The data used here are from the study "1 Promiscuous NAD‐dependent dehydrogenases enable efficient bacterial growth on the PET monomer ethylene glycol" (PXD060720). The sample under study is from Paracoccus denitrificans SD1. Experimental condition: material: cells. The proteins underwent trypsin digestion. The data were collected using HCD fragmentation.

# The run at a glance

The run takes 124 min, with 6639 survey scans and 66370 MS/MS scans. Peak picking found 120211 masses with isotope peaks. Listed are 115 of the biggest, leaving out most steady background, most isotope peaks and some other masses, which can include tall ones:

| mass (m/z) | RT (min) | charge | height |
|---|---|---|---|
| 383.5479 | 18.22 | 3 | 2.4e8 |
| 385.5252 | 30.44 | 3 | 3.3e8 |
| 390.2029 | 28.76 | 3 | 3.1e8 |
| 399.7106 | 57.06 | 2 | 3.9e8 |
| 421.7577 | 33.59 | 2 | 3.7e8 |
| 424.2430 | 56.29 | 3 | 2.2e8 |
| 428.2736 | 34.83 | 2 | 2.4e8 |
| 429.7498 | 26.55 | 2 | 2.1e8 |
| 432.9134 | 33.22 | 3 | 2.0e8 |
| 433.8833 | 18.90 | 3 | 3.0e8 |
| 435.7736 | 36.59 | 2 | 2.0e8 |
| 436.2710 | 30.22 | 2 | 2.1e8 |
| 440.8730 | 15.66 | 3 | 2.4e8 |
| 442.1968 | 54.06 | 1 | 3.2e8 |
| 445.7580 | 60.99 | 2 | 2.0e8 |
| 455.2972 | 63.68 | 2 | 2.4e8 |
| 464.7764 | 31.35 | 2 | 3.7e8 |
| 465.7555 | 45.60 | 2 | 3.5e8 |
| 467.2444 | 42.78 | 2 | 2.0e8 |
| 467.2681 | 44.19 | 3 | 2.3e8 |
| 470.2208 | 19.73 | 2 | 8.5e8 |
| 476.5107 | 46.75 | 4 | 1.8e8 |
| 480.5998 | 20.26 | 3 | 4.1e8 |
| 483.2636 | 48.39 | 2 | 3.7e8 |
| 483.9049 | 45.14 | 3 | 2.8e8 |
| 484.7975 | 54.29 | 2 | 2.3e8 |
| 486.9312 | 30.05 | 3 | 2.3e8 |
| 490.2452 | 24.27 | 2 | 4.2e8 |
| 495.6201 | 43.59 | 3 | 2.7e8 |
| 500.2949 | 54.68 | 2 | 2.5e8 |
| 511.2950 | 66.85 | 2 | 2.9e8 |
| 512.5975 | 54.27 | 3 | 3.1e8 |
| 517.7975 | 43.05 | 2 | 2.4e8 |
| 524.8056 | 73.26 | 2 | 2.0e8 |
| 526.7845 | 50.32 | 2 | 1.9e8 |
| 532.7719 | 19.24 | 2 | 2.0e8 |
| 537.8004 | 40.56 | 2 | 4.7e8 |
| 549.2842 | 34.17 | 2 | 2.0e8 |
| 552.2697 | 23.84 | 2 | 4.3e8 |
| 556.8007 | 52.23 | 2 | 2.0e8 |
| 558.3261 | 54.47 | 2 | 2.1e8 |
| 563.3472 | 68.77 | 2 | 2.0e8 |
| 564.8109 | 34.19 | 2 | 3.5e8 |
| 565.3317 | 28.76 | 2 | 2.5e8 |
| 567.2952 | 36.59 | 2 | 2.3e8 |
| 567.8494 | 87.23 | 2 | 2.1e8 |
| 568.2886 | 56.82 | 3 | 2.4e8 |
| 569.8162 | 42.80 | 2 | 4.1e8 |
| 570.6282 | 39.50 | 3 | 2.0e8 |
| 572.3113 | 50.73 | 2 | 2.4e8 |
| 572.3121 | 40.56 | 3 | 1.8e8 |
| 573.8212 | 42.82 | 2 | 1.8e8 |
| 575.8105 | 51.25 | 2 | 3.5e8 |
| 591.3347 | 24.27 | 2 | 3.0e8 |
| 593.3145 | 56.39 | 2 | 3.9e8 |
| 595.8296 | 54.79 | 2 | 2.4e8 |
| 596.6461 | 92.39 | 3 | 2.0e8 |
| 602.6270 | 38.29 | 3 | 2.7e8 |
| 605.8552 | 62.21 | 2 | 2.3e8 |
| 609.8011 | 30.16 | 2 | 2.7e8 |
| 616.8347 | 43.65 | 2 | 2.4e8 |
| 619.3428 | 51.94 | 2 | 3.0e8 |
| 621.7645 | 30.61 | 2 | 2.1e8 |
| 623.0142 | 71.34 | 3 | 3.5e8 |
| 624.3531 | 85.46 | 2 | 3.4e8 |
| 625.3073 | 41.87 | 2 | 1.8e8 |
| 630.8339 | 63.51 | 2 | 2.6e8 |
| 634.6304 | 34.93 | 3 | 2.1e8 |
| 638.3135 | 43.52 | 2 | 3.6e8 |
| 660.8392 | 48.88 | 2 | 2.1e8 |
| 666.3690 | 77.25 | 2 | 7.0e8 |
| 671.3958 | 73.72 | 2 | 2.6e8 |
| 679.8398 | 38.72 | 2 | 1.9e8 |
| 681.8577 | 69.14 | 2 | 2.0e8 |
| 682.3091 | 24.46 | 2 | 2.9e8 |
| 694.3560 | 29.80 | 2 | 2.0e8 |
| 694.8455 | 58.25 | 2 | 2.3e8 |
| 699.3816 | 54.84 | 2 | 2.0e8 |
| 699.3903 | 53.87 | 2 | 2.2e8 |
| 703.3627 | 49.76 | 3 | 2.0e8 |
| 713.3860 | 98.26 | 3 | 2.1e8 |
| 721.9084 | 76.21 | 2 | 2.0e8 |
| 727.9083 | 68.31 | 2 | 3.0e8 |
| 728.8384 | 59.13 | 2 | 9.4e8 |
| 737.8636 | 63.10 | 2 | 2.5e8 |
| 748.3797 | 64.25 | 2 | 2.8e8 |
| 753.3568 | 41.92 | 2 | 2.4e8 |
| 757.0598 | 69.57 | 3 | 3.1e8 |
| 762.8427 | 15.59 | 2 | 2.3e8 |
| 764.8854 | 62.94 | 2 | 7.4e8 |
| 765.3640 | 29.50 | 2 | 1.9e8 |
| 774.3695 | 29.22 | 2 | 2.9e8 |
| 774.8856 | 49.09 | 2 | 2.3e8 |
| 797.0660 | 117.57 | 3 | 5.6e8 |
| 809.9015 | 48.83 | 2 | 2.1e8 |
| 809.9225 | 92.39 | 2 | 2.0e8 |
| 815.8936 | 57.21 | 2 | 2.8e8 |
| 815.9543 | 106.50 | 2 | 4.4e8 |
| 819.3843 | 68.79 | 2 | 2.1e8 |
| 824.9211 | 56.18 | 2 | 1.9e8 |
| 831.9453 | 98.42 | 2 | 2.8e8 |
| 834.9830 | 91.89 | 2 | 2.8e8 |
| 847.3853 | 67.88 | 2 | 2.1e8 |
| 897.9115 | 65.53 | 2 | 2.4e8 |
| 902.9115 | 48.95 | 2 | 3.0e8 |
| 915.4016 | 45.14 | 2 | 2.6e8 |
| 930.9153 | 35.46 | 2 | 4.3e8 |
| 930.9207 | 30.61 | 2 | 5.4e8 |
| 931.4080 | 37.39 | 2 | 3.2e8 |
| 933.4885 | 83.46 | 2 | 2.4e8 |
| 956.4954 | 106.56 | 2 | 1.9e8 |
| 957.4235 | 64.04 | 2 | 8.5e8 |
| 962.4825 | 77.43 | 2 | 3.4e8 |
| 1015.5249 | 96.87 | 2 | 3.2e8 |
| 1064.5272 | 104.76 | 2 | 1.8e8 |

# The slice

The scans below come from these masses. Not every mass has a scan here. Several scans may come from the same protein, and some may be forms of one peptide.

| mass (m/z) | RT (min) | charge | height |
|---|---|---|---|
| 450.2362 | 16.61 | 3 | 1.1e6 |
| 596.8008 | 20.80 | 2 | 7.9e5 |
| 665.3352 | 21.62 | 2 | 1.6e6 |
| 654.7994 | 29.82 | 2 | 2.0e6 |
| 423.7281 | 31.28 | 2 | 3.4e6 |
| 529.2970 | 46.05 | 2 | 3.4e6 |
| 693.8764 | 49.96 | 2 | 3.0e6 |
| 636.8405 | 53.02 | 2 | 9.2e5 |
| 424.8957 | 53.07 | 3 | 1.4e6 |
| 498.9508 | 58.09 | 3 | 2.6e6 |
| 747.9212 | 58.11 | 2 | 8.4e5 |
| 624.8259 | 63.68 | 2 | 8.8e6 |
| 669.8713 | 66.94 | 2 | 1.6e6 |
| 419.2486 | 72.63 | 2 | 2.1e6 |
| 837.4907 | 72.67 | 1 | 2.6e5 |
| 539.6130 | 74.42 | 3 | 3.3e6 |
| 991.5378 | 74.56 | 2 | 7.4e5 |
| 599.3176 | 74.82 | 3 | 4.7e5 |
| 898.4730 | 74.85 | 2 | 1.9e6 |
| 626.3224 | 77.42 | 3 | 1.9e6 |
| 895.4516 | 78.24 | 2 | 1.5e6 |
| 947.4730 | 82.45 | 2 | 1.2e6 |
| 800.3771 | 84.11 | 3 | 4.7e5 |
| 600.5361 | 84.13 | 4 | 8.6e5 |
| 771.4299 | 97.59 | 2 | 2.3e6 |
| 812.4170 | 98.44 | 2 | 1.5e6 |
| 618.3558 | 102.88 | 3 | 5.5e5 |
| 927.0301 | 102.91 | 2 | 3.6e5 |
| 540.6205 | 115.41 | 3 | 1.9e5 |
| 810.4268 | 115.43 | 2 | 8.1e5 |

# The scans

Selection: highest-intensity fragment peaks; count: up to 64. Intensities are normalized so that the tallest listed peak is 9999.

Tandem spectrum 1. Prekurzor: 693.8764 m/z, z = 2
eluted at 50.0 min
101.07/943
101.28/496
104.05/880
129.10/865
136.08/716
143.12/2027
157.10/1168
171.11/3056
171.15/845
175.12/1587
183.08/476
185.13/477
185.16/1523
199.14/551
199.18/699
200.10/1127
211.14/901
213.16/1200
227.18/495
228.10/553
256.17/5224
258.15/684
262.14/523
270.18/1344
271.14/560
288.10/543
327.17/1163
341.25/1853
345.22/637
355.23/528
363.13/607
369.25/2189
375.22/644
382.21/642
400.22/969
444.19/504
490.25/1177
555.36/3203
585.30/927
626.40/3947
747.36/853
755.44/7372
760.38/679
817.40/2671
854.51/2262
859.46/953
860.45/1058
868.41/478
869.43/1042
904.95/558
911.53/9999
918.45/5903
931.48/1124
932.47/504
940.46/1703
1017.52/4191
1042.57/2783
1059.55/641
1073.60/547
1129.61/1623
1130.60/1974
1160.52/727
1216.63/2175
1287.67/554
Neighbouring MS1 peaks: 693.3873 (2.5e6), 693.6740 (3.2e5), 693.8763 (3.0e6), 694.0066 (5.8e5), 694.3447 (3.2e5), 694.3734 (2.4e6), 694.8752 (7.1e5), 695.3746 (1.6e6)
First choice: VASSMGVEAPIAVR [99%]
Assignments:
mz,ion
911.53,y9+
755.44,y7+
626.40,y6+
555.36,y5+
171.11,b2+
1042.57,y10+
854.51,y8+
1216.63,y12+
143.12,a2+
1129.61,y11+
175.12,y1+
327.17,b4-H2O+
211.14,PI internal
104.05,Imm-M
258.15,b3+
345.22,y3+
363.13,SSMG internal
1287.67,y13+
185.13,IA internal
Probably co-isolated: VGVIVTGGNVDLDK, charge 2, m/z 693.39; its peaks: b2+ 157.10, b3+ 256.17, y2+ 262.14, b4+ 369.25, y3+ 375.22, y4+ 490.25, y7+ 760.38, y8+ 817.40, y9+ 918.45, y10+ 1017.52, y11+ 1130.60

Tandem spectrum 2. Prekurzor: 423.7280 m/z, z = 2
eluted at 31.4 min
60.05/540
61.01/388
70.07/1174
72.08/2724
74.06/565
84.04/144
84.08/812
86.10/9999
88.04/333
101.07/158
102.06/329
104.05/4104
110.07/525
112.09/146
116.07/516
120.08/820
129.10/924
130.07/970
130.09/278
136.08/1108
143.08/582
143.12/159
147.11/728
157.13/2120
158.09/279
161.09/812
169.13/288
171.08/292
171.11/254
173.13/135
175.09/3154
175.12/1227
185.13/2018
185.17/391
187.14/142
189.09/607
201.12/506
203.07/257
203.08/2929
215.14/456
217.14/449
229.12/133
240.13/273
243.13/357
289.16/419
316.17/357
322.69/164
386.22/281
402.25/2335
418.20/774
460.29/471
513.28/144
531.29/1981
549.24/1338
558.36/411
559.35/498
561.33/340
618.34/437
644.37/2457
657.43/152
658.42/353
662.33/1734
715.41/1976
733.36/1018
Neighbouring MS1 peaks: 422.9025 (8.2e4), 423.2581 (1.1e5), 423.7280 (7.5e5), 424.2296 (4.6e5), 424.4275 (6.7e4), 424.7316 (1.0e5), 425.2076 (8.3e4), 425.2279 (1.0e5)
First choice: MALEGGIR [98%]
Assignments:
mz,ion
86.10,Imm-L/I
104.05,Imm-M
175.09,a2+
203.08,b2+
644.37,y6+
402.25,y4+
531.29,y5+
715.41,y7+
175.12,y1+
215.14,LE-CO internal
243.13,LE internal
316.17,b3+
102.06,Imm-E
158.09,y1-NH3+
171.11,GI internal
322.69,y6++
143.12,GI-CO internal
112.09,Imm-R-NH3
84.04,Imm-E-H2O
513.28,y5-H2O+
Probably co-isolated: IALMEGGR, charge 2, m/z 423.73; its peaks: b2+ 185.13, y3+ 289.16, y4+ 418.20, y5+ 549.24, y6+ 662.33, y7+ 733.36

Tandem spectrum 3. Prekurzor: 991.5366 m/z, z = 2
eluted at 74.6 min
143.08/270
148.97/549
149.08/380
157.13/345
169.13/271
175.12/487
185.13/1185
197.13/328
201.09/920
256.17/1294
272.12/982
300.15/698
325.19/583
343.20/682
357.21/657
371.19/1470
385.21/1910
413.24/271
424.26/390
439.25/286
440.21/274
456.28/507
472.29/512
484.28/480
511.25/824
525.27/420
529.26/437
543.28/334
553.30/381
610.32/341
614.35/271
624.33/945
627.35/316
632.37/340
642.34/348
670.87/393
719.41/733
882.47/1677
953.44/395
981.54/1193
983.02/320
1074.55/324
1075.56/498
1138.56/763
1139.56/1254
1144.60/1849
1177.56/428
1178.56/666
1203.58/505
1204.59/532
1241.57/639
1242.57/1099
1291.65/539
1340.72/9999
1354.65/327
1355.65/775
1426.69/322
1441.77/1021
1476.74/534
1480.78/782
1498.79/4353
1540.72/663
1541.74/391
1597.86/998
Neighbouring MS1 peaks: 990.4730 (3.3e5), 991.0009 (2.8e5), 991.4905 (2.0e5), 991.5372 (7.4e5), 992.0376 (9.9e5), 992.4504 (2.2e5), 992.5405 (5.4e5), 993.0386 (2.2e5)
First choice: IAAEVGTPVYVYSAATLTR [99%]
Assignments:
mz,ion
1340.72,y12+
1498.79,y14+
385.21,b4+
1144.60,y10+
882.47,y8+
371.19,AAEV internal
256.17,b3+
981.54,y9+
185.13,b2+
1441.77,y13+
1597.86,y15+
272.12,AAE internal
624.33,b7-H2O+
201.09,AE internal
1480.78,y14-H2O+
719.41,y7+
300.15,AEV internal
357.21,a4+
472.29,y4-H2O+
175.12,y1+
525.27,VYVY internal
670.87,y12++
642.34,b7+
157.13,a2+
632.37,y6+
197.13,PV internal
983.02,precursor-NH3++
614.35,a7+
169.13,PV-CO internal
143.08,AA internal

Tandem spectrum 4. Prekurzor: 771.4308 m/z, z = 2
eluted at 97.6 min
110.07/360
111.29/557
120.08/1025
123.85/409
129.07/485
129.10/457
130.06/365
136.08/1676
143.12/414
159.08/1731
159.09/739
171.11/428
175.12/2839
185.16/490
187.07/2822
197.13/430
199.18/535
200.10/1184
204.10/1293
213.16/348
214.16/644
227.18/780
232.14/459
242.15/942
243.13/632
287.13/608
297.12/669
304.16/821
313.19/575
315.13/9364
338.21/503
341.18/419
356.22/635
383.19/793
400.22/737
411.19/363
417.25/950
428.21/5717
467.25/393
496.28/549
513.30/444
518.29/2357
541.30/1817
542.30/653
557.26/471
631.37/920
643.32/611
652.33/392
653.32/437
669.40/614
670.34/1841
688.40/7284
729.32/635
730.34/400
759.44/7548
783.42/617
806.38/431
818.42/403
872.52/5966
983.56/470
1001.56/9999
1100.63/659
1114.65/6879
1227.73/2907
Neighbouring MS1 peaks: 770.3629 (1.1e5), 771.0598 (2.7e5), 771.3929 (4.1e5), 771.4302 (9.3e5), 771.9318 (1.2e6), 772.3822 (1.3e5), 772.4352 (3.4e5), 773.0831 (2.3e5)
First choice: DAQLLEIAGLTLER [99%]
Assignments:
mz,ion
1001.56,y9+
315.13,b3+
759.44,y7+
688.40,y6+
1114.65,y10+
872.52,y8+
428.21,b4+
1227.73,y11+
175.12,y1+
187.07,b2+
518.29,y4+
670.34,b6+
541.30,b5+
159.08,a2+
200.10,AQ internal
417.25,y3+
242.15,QL internal
631.37,y5+
304.16,y2+
227.18,LL internal
400.22,y3-NH3+
297.12,b3-H2O+
214.16,QL-CO internal
356.22,LLE internal
243.13,LE internal
783.42,b7+
669.40,y12-H2O++
287.13,a3+
313.19,AQL internal
199.18,LL-CO internal
338.21,LLE-H2O internal
129.07,AG internal
983.56,y9-H2O+
513.30,a5+
171.11,GL internal
143.12,GL-CO internal
652.33,b6-H2O+
411.19,b4-NH3+

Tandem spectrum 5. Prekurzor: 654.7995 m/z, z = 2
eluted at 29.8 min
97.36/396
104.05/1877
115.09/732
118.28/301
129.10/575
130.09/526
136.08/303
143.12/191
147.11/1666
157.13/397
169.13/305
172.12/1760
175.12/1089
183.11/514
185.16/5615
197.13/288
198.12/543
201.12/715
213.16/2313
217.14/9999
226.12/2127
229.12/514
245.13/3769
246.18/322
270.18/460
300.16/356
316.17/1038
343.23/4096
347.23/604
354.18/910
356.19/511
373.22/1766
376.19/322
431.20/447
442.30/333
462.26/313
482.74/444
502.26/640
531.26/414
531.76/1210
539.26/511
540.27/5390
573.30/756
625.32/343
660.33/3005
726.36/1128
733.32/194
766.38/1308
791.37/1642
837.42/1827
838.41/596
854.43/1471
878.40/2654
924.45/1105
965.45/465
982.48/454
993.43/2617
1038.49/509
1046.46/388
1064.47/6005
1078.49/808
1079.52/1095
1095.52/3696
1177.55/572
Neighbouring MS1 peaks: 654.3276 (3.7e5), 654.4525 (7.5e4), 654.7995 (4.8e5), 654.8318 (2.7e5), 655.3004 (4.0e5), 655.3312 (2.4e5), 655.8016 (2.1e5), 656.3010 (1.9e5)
First choice: MLADSMSAEPTR [99%]
Assignments:
mz,ion
217.14,a2+
1064.47,y10+
245.13,b2+
660.33,y6+
878.40,y8+
993.43,y9+
104.05,Imm-M
373.22,y3+
791.37,y7+
175.12,y1+
316.17,b3+
573.30,y5+
502.26,y4+
1177.55,y11+
356.19,y3-NH3+
431.20,b4+
1046.46,y10-H2O+
300.16,LAD internal

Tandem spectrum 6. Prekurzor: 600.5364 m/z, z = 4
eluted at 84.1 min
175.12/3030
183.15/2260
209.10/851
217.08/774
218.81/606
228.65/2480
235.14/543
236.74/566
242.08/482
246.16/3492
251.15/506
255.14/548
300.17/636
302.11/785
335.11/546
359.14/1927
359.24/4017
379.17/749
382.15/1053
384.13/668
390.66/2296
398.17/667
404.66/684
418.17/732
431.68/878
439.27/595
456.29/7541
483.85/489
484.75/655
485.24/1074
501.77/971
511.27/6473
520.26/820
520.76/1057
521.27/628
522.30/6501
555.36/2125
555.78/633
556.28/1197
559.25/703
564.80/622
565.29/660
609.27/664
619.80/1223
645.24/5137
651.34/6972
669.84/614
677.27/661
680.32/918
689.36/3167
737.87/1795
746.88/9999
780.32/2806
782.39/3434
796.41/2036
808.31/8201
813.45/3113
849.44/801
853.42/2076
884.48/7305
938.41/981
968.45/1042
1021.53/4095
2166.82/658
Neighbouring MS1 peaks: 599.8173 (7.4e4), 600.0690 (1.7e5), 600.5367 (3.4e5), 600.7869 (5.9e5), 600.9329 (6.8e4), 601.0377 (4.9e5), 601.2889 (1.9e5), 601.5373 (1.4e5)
First choice: MDHFNYVDGWLHAEEVPLAR [99%]
Assignments:
mz,ion
746.88,y13++
808.31,b6+
456.29,y4+
884.48,y8+
511.27,y9++
645.24,b5+
1021.53,y9+
359.24,y3+
246.16,y2+
689.36,y12++
813.45,y7+
175.12,y1+
228.65,y4++
555.36,y5+
796.41,y14++
359.14,DGW internal
737.87,y13-H2O++
209.10,HA internal
384.13,b3+
300.17,WL internal
439.27,y4-NH3+
251.15,LH internal

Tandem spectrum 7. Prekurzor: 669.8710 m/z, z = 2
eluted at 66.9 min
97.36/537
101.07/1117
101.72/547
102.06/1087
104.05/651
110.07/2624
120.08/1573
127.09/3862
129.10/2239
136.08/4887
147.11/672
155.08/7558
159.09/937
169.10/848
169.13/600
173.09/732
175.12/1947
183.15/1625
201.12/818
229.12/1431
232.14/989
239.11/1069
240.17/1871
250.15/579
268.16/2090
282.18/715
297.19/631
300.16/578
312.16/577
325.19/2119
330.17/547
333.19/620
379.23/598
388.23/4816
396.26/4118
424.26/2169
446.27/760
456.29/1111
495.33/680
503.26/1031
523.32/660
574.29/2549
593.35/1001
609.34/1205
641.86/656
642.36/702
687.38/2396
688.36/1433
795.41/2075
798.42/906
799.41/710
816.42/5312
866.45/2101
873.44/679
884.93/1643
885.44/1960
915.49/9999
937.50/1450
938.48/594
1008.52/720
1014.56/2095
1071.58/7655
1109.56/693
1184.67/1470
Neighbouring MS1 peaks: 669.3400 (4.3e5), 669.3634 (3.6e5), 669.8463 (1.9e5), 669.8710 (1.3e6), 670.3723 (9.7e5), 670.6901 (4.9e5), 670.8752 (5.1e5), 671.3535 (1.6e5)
First choice: GPIGVVELADGVGR [99%]
Assignments:
mz,ion
915.49,y9+
1071.58,y11+
155.08,b2+
816.42,y8+
388.23,y4+
396.26,a5+
127.09,a2+
574.29,y6+
687.38,y7+
424.26,b5+
325.19,b4+
1014.56,y10+
268.16,b3+
175.12,y1+
240.17,a3+
1184.67,y12+
229.12,VE internal
102.06,Imm-E
503.26,y5+
232.14,y2+
201.12,VE-CO internal
495.33,a6+
523.32,b6+
297.19,a4+
250.15,b3-H2O+
300.16,LAD internal

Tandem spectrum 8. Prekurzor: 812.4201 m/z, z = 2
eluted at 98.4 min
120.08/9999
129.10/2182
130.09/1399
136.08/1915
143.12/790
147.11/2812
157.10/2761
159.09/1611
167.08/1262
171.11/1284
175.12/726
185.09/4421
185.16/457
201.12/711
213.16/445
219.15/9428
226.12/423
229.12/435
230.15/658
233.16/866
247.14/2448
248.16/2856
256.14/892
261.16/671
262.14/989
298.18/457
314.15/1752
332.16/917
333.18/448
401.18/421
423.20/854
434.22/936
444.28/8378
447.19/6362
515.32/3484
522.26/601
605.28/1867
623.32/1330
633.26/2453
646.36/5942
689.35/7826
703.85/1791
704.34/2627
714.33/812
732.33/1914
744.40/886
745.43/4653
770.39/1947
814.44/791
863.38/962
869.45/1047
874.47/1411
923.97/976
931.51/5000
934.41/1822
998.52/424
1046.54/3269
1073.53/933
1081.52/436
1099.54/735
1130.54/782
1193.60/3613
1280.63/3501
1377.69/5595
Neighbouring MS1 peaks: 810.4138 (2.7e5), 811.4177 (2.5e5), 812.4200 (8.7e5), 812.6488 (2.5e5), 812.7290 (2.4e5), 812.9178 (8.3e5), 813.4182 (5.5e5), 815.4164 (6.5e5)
First choice: FVPSFDWVMAPVTK [90%]
Assignments:
mz,ion
120.08,Imm-F
219.15,a2+
444.28,y4+
689.35,y12++
447.19,PSFD internal
646.36,y6+
1377.69,y12+
931.51,y8+
745.43,y7+
185.09,PS internal
1193.60,y10+
1280.63,y11+
515.32,y5+
1046.54,y9+
248.16,y2+
147.11,y1+
157.10,PS-CO internal
633.26,PSFDW internal
247.14,b2+
129.10,y1-H2O+
314.15,PSF-H2O internal
159.09,Imm-W
130.09,y1-NH3+
167.08,PS-H2O internal
332.16,PSF internal
201.12,VT internal
230.15,y2-H2O+
298.18,PVT internal
401.18,DWV internal

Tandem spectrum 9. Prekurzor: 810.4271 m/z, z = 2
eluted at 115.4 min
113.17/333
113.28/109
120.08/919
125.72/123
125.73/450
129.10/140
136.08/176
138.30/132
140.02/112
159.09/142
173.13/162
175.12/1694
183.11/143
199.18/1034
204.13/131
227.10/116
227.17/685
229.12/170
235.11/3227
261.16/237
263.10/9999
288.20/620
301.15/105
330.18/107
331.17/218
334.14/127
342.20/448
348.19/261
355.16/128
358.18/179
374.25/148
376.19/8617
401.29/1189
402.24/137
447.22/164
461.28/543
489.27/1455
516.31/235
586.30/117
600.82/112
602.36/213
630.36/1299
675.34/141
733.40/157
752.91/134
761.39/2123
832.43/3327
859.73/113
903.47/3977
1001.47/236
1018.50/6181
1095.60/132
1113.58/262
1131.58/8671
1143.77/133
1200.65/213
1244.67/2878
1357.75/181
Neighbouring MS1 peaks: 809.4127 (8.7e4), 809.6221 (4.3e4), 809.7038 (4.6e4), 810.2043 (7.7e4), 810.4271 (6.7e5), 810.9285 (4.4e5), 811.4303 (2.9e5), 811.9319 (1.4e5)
First choice: DFLILDAAMNDLIR [99%]
Assignments:
mz,ion
263.10,b2+
1131.58,y10+
376.19,b3+
1018.50,y9+
903.47,y8+
832.43,y7+
235.11,a2+
1244.67,y11+
761.39,y6+
175.12,y1+
489.27,b4+
630.36,y5+
401.29,y3+
199.18,LI-CO internal
120.08,Imm-F
227.17,LI internal
288.20,y2+
461.28,a4+
342.20,ILD internal
1113.58,y10-H2O+
348.19,a3+
261.16,FL internal
1001.47,y9-NH3+
516.31,y4+
602.36,b5+
1357.75,y12+
358.18,b3-H2O+
229.12,LD internal
374.25,FLI internal
752.91,y13++

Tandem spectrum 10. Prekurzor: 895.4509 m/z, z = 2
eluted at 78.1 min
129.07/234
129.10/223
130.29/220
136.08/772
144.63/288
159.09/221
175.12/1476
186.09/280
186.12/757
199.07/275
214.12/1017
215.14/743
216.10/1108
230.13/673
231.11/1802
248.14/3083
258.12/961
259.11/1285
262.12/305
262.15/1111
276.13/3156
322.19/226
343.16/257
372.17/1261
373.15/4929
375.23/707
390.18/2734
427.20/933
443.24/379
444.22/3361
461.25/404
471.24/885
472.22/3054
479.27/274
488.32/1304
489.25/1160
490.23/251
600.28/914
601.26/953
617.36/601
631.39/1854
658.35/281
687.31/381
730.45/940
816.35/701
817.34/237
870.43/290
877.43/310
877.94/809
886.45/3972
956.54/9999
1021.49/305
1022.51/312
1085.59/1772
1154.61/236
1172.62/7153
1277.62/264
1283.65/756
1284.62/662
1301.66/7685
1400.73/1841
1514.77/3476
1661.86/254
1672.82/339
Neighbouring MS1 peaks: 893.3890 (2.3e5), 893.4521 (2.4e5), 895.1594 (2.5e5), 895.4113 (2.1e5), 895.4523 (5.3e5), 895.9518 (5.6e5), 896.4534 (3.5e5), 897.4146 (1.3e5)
First choice: QFNVESEPELELLSR [99%]
Assignments:
mz,ion
956.54,y8+
1301.66,y11+
1172.62,y10+
373.15,b3-NH3+
886.45,precursor-H2O++
1514.77,y13+
276.13,b2+
248.14,a2+
472.22,b4-NH3+
390.18,b3+
1400.73,y12+
1085.59,y9+
175.12,y1+
488.32,y4+
259.11,b2-NH3+
372.17,b3-H2O+
489.25,b4+
262.15,y2+
214.12,NV internal
258.12,b2-H2O+
601.26,b5-NH3+
730.45,y6+
600.28,b5-H2O+
471.24,b4-H2O+
186.12,NV-CO internal
1283.65,y11-H2O+
375.23,y3+
816.35,b7-H2O+
1284.62,y11-NH3+
617.36,y5+
461.25,a4+
687.31,b6-H2O+
262.12,FN internal
343.16,NVE internal
490.23,FNVE internal
817.34,b7-NH3+
1154.61,y10-H2O+

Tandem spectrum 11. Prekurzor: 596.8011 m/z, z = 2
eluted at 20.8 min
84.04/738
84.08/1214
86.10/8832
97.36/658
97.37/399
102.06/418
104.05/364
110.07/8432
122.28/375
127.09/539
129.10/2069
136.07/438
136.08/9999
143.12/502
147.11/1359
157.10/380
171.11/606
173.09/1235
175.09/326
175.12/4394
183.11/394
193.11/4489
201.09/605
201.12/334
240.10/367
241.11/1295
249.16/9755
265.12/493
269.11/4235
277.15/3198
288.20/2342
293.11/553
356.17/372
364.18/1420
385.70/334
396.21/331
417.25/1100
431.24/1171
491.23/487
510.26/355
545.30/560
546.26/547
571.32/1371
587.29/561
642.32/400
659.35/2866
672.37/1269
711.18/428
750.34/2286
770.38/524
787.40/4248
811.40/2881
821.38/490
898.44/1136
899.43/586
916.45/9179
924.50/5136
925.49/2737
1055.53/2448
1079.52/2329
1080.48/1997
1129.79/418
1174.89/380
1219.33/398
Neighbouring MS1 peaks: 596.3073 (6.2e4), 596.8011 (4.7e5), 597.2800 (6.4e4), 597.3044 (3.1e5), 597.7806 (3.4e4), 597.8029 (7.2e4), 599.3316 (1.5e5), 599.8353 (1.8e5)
First choice: LYEQNQELR [50%]; else IYEQNQELR [50%]
Assignments, taking the likeliest candidate:
mz,ion
136.08,Imm-Y
249.16,a2+
916.45,y7+
86.10,Imm-L/I
175.12,y1+
787.40,y6+
277.15,b2+
659.35,y5+
288.20,y2+
1079.52,y8+
898.44,y7-H2O+
417.25,y3+
84.04,Imm-E-H2O
899.43,y7-NH3+
545.30,y4+
293.11,YE internal
770.38,y6-NH3+
265.12,YE-CO internal
102.06,Imm-E
642.32,y5-NH3+

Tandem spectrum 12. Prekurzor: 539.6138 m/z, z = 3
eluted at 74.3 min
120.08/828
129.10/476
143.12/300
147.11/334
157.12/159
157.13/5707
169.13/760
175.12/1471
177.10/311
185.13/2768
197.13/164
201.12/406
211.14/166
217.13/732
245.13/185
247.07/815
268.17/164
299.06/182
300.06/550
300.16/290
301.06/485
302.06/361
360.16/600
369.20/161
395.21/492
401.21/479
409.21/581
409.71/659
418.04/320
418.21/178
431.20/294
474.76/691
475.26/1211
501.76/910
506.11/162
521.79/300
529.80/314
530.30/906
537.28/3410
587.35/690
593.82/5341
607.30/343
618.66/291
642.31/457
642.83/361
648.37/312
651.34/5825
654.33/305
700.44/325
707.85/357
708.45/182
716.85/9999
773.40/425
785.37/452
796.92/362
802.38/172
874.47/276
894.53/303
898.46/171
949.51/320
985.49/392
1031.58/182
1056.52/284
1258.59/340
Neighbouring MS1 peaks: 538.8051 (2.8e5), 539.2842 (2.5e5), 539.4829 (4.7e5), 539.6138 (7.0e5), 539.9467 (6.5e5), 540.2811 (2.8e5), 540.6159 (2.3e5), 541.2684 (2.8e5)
First choice: ALMDIASLMNRPER [99%]
Assignments:
mz,ion
716.85,y12++
651.34,y11++
157.13,a2+
593.82,y10++
537.28,y9++
185.13,b2+
175.12,y1+
501.76,y8++
247.07,MD internal
217.13,LM-CO internal
360.16,LMD internal
401.21,y3+
785.37,y6-NH3+
773.40,y13++
201.12,SL internal
985.49,y8-NH3+
707.85,y12-H2O++
654.33,y5-NH3+
431.20,b4+
300.16,DIA internal
1056.52,y9-NH3+
245.13,LM internal
898.46,y7-NH3+

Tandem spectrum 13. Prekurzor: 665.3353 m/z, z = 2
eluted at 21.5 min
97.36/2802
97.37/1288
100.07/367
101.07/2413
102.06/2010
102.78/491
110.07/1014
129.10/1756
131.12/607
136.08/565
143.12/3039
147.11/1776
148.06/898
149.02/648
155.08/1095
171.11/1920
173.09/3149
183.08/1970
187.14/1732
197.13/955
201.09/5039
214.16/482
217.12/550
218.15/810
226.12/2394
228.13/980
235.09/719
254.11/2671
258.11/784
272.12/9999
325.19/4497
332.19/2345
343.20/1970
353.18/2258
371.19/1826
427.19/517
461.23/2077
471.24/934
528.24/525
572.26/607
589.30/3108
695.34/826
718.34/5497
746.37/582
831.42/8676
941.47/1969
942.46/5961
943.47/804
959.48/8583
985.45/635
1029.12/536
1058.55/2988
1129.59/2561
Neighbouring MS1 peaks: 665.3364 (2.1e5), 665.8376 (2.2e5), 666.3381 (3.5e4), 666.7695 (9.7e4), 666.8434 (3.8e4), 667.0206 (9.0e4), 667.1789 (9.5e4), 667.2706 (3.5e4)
First choice: EAAVQLEQENAK [99%]
Assignments:
mz,ion
272.12,b3+
831.42,y7+
959.48,y8+
942.46,y8-NH3+
718.34,y6+
201.09,b2+
173.09,a2+
589.30,y5+
143.12,AV-CO internal
1058.55,y9+
254.11,b3-H2O+
1129.59,y10+
101.07,Imm-Q
332.19,y3+
353.18,b4-H2O+
461.23,y4+
102.06,a1+
183.08,b2-H2O+
343.20,a4+
941.47,y8-H2O+
171.11,AV internal
371.19,b4+
147.11,y1+
129.10,y1-H2O+
228.13,VQ internal
471.24,y8-H2O++
218.15,y2+
258.11,EQ internal
572.26,y5-NH3+

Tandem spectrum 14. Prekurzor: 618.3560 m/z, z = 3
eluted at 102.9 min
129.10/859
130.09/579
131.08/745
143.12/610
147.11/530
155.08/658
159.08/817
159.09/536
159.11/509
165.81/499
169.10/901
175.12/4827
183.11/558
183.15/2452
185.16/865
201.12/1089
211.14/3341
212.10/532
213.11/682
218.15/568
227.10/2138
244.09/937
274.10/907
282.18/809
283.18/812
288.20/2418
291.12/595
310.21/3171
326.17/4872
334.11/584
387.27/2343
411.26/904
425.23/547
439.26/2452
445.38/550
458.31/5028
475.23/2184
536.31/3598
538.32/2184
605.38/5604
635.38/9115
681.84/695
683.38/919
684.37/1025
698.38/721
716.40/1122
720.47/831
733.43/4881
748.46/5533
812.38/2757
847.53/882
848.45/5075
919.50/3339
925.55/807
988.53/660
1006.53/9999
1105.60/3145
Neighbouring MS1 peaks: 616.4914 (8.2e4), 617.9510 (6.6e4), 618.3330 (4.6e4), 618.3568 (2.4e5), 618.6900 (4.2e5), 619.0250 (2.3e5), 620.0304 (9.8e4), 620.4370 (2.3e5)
First choice: PLVPEVLVSADQFAVIR [99%]
Assignments:
mz,ion
1006.53,y9+
635.38,b6+
605.38,y5+
748.46,b7+
848.45,y7+
458.31,y4+
733.43,y6+
326.17,VPE internal
175.12,y1+
536.31,b5+
211.14,b2+
919.50,y8+
310.21,b3+
1105.60,y10+
183.15,a2+
439.26,LVPE internal
288.20,y2+
387.27,y3+
538.32,PEVLV internal
227.10,PE internal
716.40,y6-NH3+
244.09,DQ internal
274.10,SAD internal
847.53,b8+
159.08,SA internal
131.08,SA-CO internal
988.53,y9-H2O+

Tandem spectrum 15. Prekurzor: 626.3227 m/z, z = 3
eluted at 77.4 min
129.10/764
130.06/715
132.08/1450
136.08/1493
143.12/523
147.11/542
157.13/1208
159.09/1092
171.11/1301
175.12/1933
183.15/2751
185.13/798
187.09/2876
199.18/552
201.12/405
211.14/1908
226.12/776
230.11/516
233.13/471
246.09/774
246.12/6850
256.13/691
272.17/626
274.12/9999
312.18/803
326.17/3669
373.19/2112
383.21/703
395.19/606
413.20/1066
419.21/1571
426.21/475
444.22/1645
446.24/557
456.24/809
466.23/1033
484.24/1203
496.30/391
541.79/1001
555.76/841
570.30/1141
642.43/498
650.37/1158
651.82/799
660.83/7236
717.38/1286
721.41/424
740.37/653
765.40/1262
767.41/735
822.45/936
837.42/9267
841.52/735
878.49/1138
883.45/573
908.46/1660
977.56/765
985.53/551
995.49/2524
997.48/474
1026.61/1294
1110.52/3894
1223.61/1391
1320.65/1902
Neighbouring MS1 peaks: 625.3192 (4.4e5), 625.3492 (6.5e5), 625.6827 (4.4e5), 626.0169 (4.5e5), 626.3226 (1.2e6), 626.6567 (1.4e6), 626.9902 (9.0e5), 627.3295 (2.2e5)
First choice: SWVALPLDSAPDELAHR [99%]
Assignments:
mz,ion
274.12,b2+
837.42,y7+
660.83,y12++
246.12,a2+
1110.52,y10+
326.17,PLD internal
183.15,LP-CO internal
995.49,y9+
373.19,b3+
175.12,y1+
211.14,LP internal
1320.65,y12+
908.46,y8+
444.22,b4+
419.21,y7++
1223.61,y11+
171.11,VA internal
717.38,y13++
157.13,AL-CO internal
484.24,PLDSA internal
159.09,Imm-W
413.20,PLDS internal
555.76,y10++
312.18,y2+
651.82,y12-H2O++
185.13,AL internal
383.21,y3+
256.13,SAP internal
740.37,y6+
143.12,VA-CO internal
426.21,b4-H2O+
496.30,y4+

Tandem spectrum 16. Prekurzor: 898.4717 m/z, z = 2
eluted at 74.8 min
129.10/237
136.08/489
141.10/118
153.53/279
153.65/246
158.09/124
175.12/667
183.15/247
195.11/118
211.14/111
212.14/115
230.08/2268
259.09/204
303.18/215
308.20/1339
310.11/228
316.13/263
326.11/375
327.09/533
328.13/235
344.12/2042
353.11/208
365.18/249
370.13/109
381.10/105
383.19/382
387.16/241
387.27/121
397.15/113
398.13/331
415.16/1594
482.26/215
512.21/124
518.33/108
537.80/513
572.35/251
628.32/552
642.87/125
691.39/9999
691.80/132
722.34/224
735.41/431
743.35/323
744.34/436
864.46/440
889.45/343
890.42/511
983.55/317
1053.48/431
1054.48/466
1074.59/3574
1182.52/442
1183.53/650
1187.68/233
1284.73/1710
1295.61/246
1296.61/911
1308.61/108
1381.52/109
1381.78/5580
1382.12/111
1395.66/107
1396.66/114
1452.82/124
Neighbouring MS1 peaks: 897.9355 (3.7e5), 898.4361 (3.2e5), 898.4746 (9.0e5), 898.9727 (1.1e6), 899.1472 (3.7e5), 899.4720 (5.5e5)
First choice: DNNAPPLPIEYGQVIR [99%]
Assignments:
mz,ion
691.39,y12++
1381.78,y12+
1074.59,y9+
230.08,b2+
344.12,b3+
1284.73,y11+
415.16,b4+
308.20,PPL internal
175.12,y1+
327.09,b3-NH3+
537.80,y9++
136.08,Imm-Y
864.46,y7+
735.41,y6+
326.11,b3-H2O+
398.13,b4-NH3+
316.13,a3+
572.35,y5+
183.15,PL-CO internal
387.16,a4+
1187.68,y10+
722.34,b7+
642.87,y11++
512.21,b5+
1452.82,y13+
158.09,y1-NH3+
387.27,y3+
195.11,PP internal
397.15,b4-H2O+
211.14,PL internal
518.33,PPLPI internal

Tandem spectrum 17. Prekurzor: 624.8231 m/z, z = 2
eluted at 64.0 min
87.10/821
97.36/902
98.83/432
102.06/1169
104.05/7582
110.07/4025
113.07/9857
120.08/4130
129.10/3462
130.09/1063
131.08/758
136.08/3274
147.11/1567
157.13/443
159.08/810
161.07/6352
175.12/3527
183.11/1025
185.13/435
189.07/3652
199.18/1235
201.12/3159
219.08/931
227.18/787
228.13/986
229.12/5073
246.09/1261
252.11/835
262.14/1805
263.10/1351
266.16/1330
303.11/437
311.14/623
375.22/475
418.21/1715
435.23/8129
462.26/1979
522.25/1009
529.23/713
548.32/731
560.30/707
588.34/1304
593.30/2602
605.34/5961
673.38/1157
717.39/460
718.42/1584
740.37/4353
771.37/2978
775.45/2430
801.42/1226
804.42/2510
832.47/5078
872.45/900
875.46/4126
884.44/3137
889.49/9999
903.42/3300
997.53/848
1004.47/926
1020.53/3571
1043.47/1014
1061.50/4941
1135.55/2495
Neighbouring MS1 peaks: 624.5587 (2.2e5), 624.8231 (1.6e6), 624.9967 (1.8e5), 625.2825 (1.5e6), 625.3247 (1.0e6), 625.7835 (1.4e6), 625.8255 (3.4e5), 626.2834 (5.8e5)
First choice: LDMGGGLGIPYR [99%]
Assignments:
mz,ion
889.49,y9+
435.23,y3+
104.05,Imm-M
605.34,y5+
832.47,y8+
229.12,b2+
1020.53,y10+
175.12,y1+
136.08,Imm-Y
201.12,a2+
1135.55,y11+
775.45,y7+
418.21,y3-NH3+
718.42,y6+
228.13,GGL internal
872.45,y9-NH3+
548.32,y4+
303.11,MGGG internal
Probably co-isolated: GMGTYFMSIDK, charge 2, m/z 625.28; its peaks: y1+ 147.11, b2+ 189.07, b3+ 246.09, y2+ 262.14, y3+ 375.22, y4+ 462.26, y5+ 593.30, y6+ 740.37, y7+ 903.42, y9+ 1061.50

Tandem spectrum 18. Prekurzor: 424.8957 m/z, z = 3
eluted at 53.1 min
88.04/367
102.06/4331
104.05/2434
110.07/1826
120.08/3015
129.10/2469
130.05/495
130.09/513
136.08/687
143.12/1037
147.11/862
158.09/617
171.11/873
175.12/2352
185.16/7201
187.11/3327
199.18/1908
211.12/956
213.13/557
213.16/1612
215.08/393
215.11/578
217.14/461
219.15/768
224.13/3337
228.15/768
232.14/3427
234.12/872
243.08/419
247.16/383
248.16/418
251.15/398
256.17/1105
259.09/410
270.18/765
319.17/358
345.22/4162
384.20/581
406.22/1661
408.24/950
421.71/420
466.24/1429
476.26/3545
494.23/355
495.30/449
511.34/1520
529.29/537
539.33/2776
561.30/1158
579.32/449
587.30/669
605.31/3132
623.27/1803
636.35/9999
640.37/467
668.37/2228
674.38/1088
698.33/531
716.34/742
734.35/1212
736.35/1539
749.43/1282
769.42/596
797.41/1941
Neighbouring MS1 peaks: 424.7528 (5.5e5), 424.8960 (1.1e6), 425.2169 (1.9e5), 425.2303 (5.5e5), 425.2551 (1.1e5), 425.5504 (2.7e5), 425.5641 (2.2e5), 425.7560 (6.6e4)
First choice: ARPTLEEMLGR [99%]
Assignments:
mz,ion
102.06,Imm-E
345.22,y3+
476.26,y4+
232.14,y2+
605.31,y5+
539.33,b5+
104.05,Imm-M
175.12,y1+
668.37,b6+
797.41,b7+
511.34,a5+
734.35,y6+
211.12,b2-NH3+
408.24,b4-H2O+
228.15,b2+
716.34,y6-H2O+
587.30,y5-H2O+
158.09,y1-NH3+
769.42,a7+
215.11,y2-NH3+
Probably co-isolated: VIGLFSGR, charge 2, m/z 424.75; its peaks: b2+ 213.16, y3+ 319.17, y4+ 466.24, y5+ 579.32, y6+ 636.35, y7+ 749.43

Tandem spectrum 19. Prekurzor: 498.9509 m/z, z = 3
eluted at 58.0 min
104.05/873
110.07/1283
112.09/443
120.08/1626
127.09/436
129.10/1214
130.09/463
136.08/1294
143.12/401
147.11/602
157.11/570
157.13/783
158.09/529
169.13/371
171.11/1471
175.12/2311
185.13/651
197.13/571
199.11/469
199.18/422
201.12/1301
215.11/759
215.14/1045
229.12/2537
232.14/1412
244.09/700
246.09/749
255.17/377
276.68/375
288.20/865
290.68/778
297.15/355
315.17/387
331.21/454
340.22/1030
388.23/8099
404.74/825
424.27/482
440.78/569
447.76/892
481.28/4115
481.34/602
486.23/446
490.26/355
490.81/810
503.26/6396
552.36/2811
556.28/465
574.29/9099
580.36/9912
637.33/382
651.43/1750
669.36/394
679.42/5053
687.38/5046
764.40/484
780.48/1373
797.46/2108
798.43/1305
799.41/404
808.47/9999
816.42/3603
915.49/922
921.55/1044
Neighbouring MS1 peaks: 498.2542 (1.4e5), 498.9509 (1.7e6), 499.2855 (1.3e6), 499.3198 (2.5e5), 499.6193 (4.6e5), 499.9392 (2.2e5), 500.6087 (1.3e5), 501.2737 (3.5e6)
Compared with scan 7, this peptide measures about 156.10 Da heavier. The peaks in common include that scan's y1+, y2+, y4+, y5+, y6+, y7+, y8+ and y9+. Shifted by that mass: scan 7's b3+ to 424.27 (b4+ here), b4+ to 481.28 (b5+ here), b5+ to 580.36 (b6+ here), b6+ to 679.42 (b7+ here).
First choice: RGPIGVVELADGVGR [99%]
Assignments:
mz,ion
808.47,b8+
580.36,b6+
574.29,y6+
388.23,y4+
503.26,y5+
679.42,b7+
687.38,y7+
481.28,b5+
816.42,y8+
552.36,a6+
229.12,VE internal
175.12,y1+
651.43,a7+
171.11,IG internal
232.14,y2+
780.48,a8+
201.12,VE-CO internal
921.55,b9+
340.22,b7++
915.49,y9+
404.74,b8++
157.13,LA-CO internal
290.68,b6++
215.11,y2-NH3+
244.09,ADG internal
185.13,LA internal
157.11,y1-H2O+
158.09,y1-NH3+
424.27,b4+
556.28,y6-H2O+
331.21,y3+
486.23,y5-NH3+
112.09,Imm-R-NH3
143.12,IG-CO internal

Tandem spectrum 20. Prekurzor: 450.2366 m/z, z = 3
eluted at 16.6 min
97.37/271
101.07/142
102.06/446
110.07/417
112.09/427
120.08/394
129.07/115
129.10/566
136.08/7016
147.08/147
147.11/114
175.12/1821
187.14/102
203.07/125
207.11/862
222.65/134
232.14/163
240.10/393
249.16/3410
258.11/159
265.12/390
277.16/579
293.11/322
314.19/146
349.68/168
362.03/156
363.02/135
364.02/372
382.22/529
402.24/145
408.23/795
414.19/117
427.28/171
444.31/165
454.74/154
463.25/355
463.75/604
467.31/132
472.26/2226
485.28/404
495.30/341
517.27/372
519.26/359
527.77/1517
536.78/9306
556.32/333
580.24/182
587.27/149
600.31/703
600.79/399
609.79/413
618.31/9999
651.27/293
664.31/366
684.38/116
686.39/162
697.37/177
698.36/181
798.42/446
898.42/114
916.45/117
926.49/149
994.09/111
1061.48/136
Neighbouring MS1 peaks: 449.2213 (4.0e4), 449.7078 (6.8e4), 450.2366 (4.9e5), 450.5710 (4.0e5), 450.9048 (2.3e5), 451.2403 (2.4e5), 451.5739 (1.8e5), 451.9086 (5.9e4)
First choice: LYEQNQELRR [50%]; else IYEQNQELRR [50%]
Assignments, taking the likeliest candidate:
mz,ion
618.31,y9++
536.78,y8++
136.08,Imm-Y
249.16,a2+
472.26,y7++
175.12,y1+
527.77,y8-H2O++
408.23,y6++
463.75,y7-NH3++
277.16,b2+
102.06,Imm-E
798.42,y6-NH3+
112.09,Imm-R-NH3
609.79,y9-NH3++
240.10,EQ-H2O internal
265.12,YE-CO internal
463.25,y7-H2O++
556.32,y4-NH3+
293.11,YE internal
427.28,y3-NH3+
444.31,y3+
258.11,EQ internal
926.49,y7-NH3+
314.19,y2-NH3+
101.07,Imm-Q
222.65,y3++
684.38,y5-NH3+
Probably co-isolated: RPAGISDAEM[Oxidation]ER, charge 3, m/z 449.88; its peaks: b4+ 382.22, b5+ 495.30, y4+ 580.24, y5+ 651.27

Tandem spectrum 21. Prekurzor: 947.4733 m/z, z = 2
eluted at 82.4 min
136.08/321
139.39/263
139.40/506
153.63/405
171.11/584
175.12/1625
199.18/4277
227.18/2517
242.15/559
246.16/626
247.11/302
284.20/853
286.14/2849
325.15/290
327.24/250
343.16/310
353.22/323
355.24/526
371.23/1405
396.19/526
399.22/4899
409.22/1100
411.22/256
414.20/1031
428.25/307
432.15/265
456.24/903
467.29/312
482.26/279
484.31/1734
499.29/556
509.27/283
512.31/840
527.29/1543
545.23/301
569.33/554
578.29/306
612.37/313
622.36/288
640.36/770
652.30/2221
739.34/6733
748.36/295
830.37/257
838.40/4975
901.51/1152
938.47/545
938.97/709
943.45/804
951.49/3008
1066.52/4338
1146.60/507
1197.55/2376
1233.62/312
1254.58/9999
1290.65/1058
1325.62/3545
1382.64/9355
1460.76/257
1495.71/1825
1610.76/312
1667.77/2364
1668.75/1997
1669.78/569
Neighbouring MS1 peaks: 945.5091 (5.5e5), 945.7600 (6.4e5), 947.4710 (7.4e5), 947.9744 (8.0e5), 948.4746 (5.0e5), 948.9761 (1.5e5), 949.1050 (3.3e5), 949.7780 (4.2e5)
First choice: LLGDLGAGMDIVSGGEYAR [99%]
Assignments:
mz,ion
1254.58,y12+
1382.64,y14+
739.34,y7+
838.40,y8+
399.22,b4+
1066.52,y10+
199.18,a2+
1325.62,y13+
951.49,y9+
286.14,LGD internal
227.18,b2+
1197.55,y11+
1667.77,y17+
652.30,y6+
1495.71,y15+
484.31,a5+
175.12,y1+
371.23,a4+
409.22,y3+
284.20,b3+
512.31,b5+
943.45,b10+
640.36,b7+
938.97,precursor-H2O++ 13C
246.16,y2+
171.11,LG internal
242.15,LGA internal
569.33,b6+
938.47,precursor-H2O++
136.08,Imm-Y
612.37,a7+
1610.76,y16+
343.16,GDLG internal
748.36,y15++
622.36,b7-H2O+

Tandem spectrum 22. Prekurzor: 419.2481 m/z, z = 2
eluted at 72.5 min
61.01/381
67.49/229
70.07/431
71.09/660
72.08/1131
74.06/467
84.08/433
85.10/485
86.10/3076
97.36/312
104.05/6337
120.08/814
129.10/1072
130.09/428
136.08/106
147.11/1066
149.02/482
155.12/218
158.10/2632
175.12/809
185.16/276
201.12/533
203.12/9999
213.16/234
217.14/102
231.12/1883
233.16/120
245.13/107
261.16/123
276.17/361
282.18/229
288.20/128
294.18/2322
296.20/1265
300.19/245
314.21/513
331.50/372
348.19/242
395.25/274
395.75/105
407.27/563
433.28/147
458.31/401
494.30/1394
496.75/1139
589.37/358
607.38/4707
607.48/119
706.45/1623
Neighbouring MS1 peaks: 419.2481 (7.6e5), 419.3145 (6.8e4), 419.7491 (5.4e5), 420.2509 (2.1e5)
First choice: MVLSLFK [99%]
Assignments:
mz,ion
203.12,a2+
104.05,Imm-M
607.38,y5+
86.10,Imm-L/I
294.18,y2+
231.12,b2+
706.45,y6+
494.30,y4+
296.20,LSL-H2O internal
72.08,Imm-V
129.10,y1-H2O+
147.11,y1+
120.08,Imm-F
407.27,y3+
201.12,LS internal
314.21,LSL internal
84.08,Imm-K-NH3
130.09,y1-NH3+
276.17,y2-H2O+
589.37,y5-H2O+
185.16,VL-CO internal
300.19,VLS internal
348.19,SLF internal
213.16,VL internal
282.18,VLS-H2O internal
261.16,LF internal
233.16,LF-CO internal

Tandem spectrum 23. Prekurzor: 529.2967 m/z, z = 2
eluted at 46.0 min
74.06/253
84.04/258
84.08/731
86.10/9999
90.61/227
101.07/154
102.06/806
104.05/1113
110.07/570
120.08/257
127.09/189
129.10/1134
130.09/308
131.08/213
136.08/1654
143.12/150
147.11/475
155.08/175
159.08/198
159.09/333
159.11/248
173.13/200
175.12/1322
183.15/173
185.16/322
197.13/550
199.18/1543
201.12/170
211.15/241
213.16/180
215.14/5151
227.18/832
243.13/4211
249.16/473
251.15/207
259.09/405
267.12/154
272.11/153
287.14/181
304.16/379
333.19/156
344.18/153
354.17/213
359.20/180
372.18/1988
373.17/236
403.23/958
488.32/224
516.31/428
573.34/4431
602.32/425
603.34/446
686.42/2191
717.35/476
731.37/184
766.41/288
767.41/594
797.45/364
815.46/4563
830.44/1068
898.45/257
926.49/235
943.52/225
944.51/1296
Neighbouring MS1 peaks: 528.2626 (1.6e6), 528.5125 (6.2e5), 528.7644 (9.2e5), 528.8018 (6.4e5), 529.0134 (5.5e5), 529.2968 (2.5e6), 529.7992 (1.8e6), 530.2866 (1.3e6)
First choice: LEEIGLVER [99%]
Assignments:
mz,ion
86.10,Imm-L/I
215.14,a2+
815.46,y7+
573.34,y5+
243.13,b2+
686.42,y6+
372.18,b3+
175.12,y1+
944.51,y8+
403.23,y3+
102.06,Imm-E
516.31,y4+
259.09,EE internal
304.16,y2+
797.45,y7-H2O+
185.16,LV-CO internal
84.04,Imm-E-H2O
926.49,y8-H2O+
354.17,b3-H2O+
287.14,y2-NH3+
213.16,LV internal
344.18,a3+

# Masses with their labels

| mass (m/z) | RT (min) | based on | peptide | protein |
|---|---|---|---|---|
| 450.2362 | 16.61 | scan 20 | LYEQNQELRR (I or L uncertain) | Cell shape-determining protein MreC (A1B9A5) |
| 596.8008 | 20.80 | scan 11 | LYEQNQELR (I or L uncertain) | Cell shape-determining protein MreC (A1B9A5) |
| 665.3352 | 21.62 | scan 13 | EAAVQLEQENAK | Cell shape-determining protein MreC (A1B9A5) |
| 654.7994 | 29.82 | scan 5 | MLADSMSAEPTR | Transcriptional regulator, MarR family (A1B6I4) |
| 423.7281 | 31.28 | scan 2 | MALEGGIR | lysA |
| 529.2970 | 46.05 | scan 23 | LEEIGLVER | Transcriptional regulator, MarR family (A1B6I4) |
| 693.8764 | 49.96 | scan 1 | VASSMGVEAPIAVR | lysA |
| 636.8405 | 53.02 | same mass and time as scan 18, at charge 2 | ARPTLEEMLGR | lysA |
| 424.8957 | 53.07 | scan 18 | ARPTLEEMLGR | lysA |
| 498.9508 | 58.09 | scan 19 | RGPIGVVELADGVGR | Transcriptional regulator, MarR family (A1B6I4) |
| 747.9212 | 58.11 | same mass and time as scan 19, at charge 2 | RGPIGVVELADGVGR | Transcriptional regulator, MarR family (A1B6I4) |
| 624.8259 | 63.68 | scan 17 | LDMGGGLGIPYR | lysA |
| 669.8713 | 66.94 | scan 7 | GPIGVVELADGVGR | Transcriptional regulator, MarR family (A1B6I4) |
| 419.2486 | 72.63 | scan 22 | MVLSLFK | Transcriptional regulator, MarR family (A1B6I4) |
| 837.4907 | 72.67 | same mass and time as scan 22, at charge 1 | MVLSLFK | Transcriptional regulator, MarR family (A1B6I4) |
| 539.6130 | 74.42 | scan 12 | ALMDIASLMNRPER | Transcriptional regulator, MarR family (A1B6I4) |
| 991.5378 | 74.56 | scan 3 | IAAEVGTPVYVYSAATLTR | lysA |
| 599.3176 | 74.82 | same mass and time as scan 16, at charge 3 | DNNAPPLPIEYGQVIR | lysA |
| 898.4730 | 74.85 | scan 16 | DNNAPPLPIEYGQVIR | lysA |
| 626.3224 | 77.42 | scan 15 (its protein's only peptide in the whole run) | SWVALPLDSAPDELAHR | MmcQ/YjbR family DNA-binding protein (A1B9D6) (rests on one peptide) |
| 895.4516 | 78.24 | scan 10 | QFNVESEPELELLSR | lysA |
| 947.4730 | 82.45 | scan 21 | LLGDLGAGMDIVSGGEYAR | lysA |
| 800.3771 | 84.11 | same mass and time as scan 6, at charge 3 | MDHFNYVDGWLHAEEVPLAR | lysA |
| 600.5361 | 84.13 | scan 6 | MDHFNYVDGWLHAEEVPLAR | lysA |
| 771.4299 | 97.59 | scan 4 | DAQLLEIAGLTLER | Transcriptional regulator, MarR family (A1B6I4) |
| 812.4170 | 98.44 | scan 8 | FVPSFDWVMAPVTK | Cell shape-determining protein MreC (A1B9A5) |
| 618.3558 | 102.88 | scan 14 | PLVPEVLVSADQFAVIR | lysA |
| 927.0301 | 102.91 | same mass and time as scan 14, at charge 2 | PLVPEVLVSADQFAVIR | lysA |
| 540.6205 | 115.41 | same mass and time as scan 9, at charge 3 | DFLILDAAMNDLIR | lysA |
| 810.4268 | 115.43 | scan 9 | DFLILDAAMNDLIR | lysA |

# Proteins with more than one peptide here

- Scans 1, 2, 3, 6, 9, 10, 14, 16, 17, 18 and 21: 11 peptides of Diaminopimelate decarboxylase (lysA, A1B3L8). These scans cover residues 1-39, 70-88, 113-149, 234-245, 247-262, 301-314 and 387-414 of its 421 residues.
- Scans 4, 5, 7, 12, 19, 22 and 23: 7 peptides of Transcriptional regulator, MarR family (Pden_3047, A1B6I4). These scans cover residues 21-48, 60-74, 86-94, 126-132 and 148-159 of its 161 residues.
- Scans 8, 11, 13 and 20: 4 peptides of Cell shape-determining protein MreC (Pden_4033, A1B9A5). These scans cover residues 49-62, 76-85 and 95-106 of its 310 residues.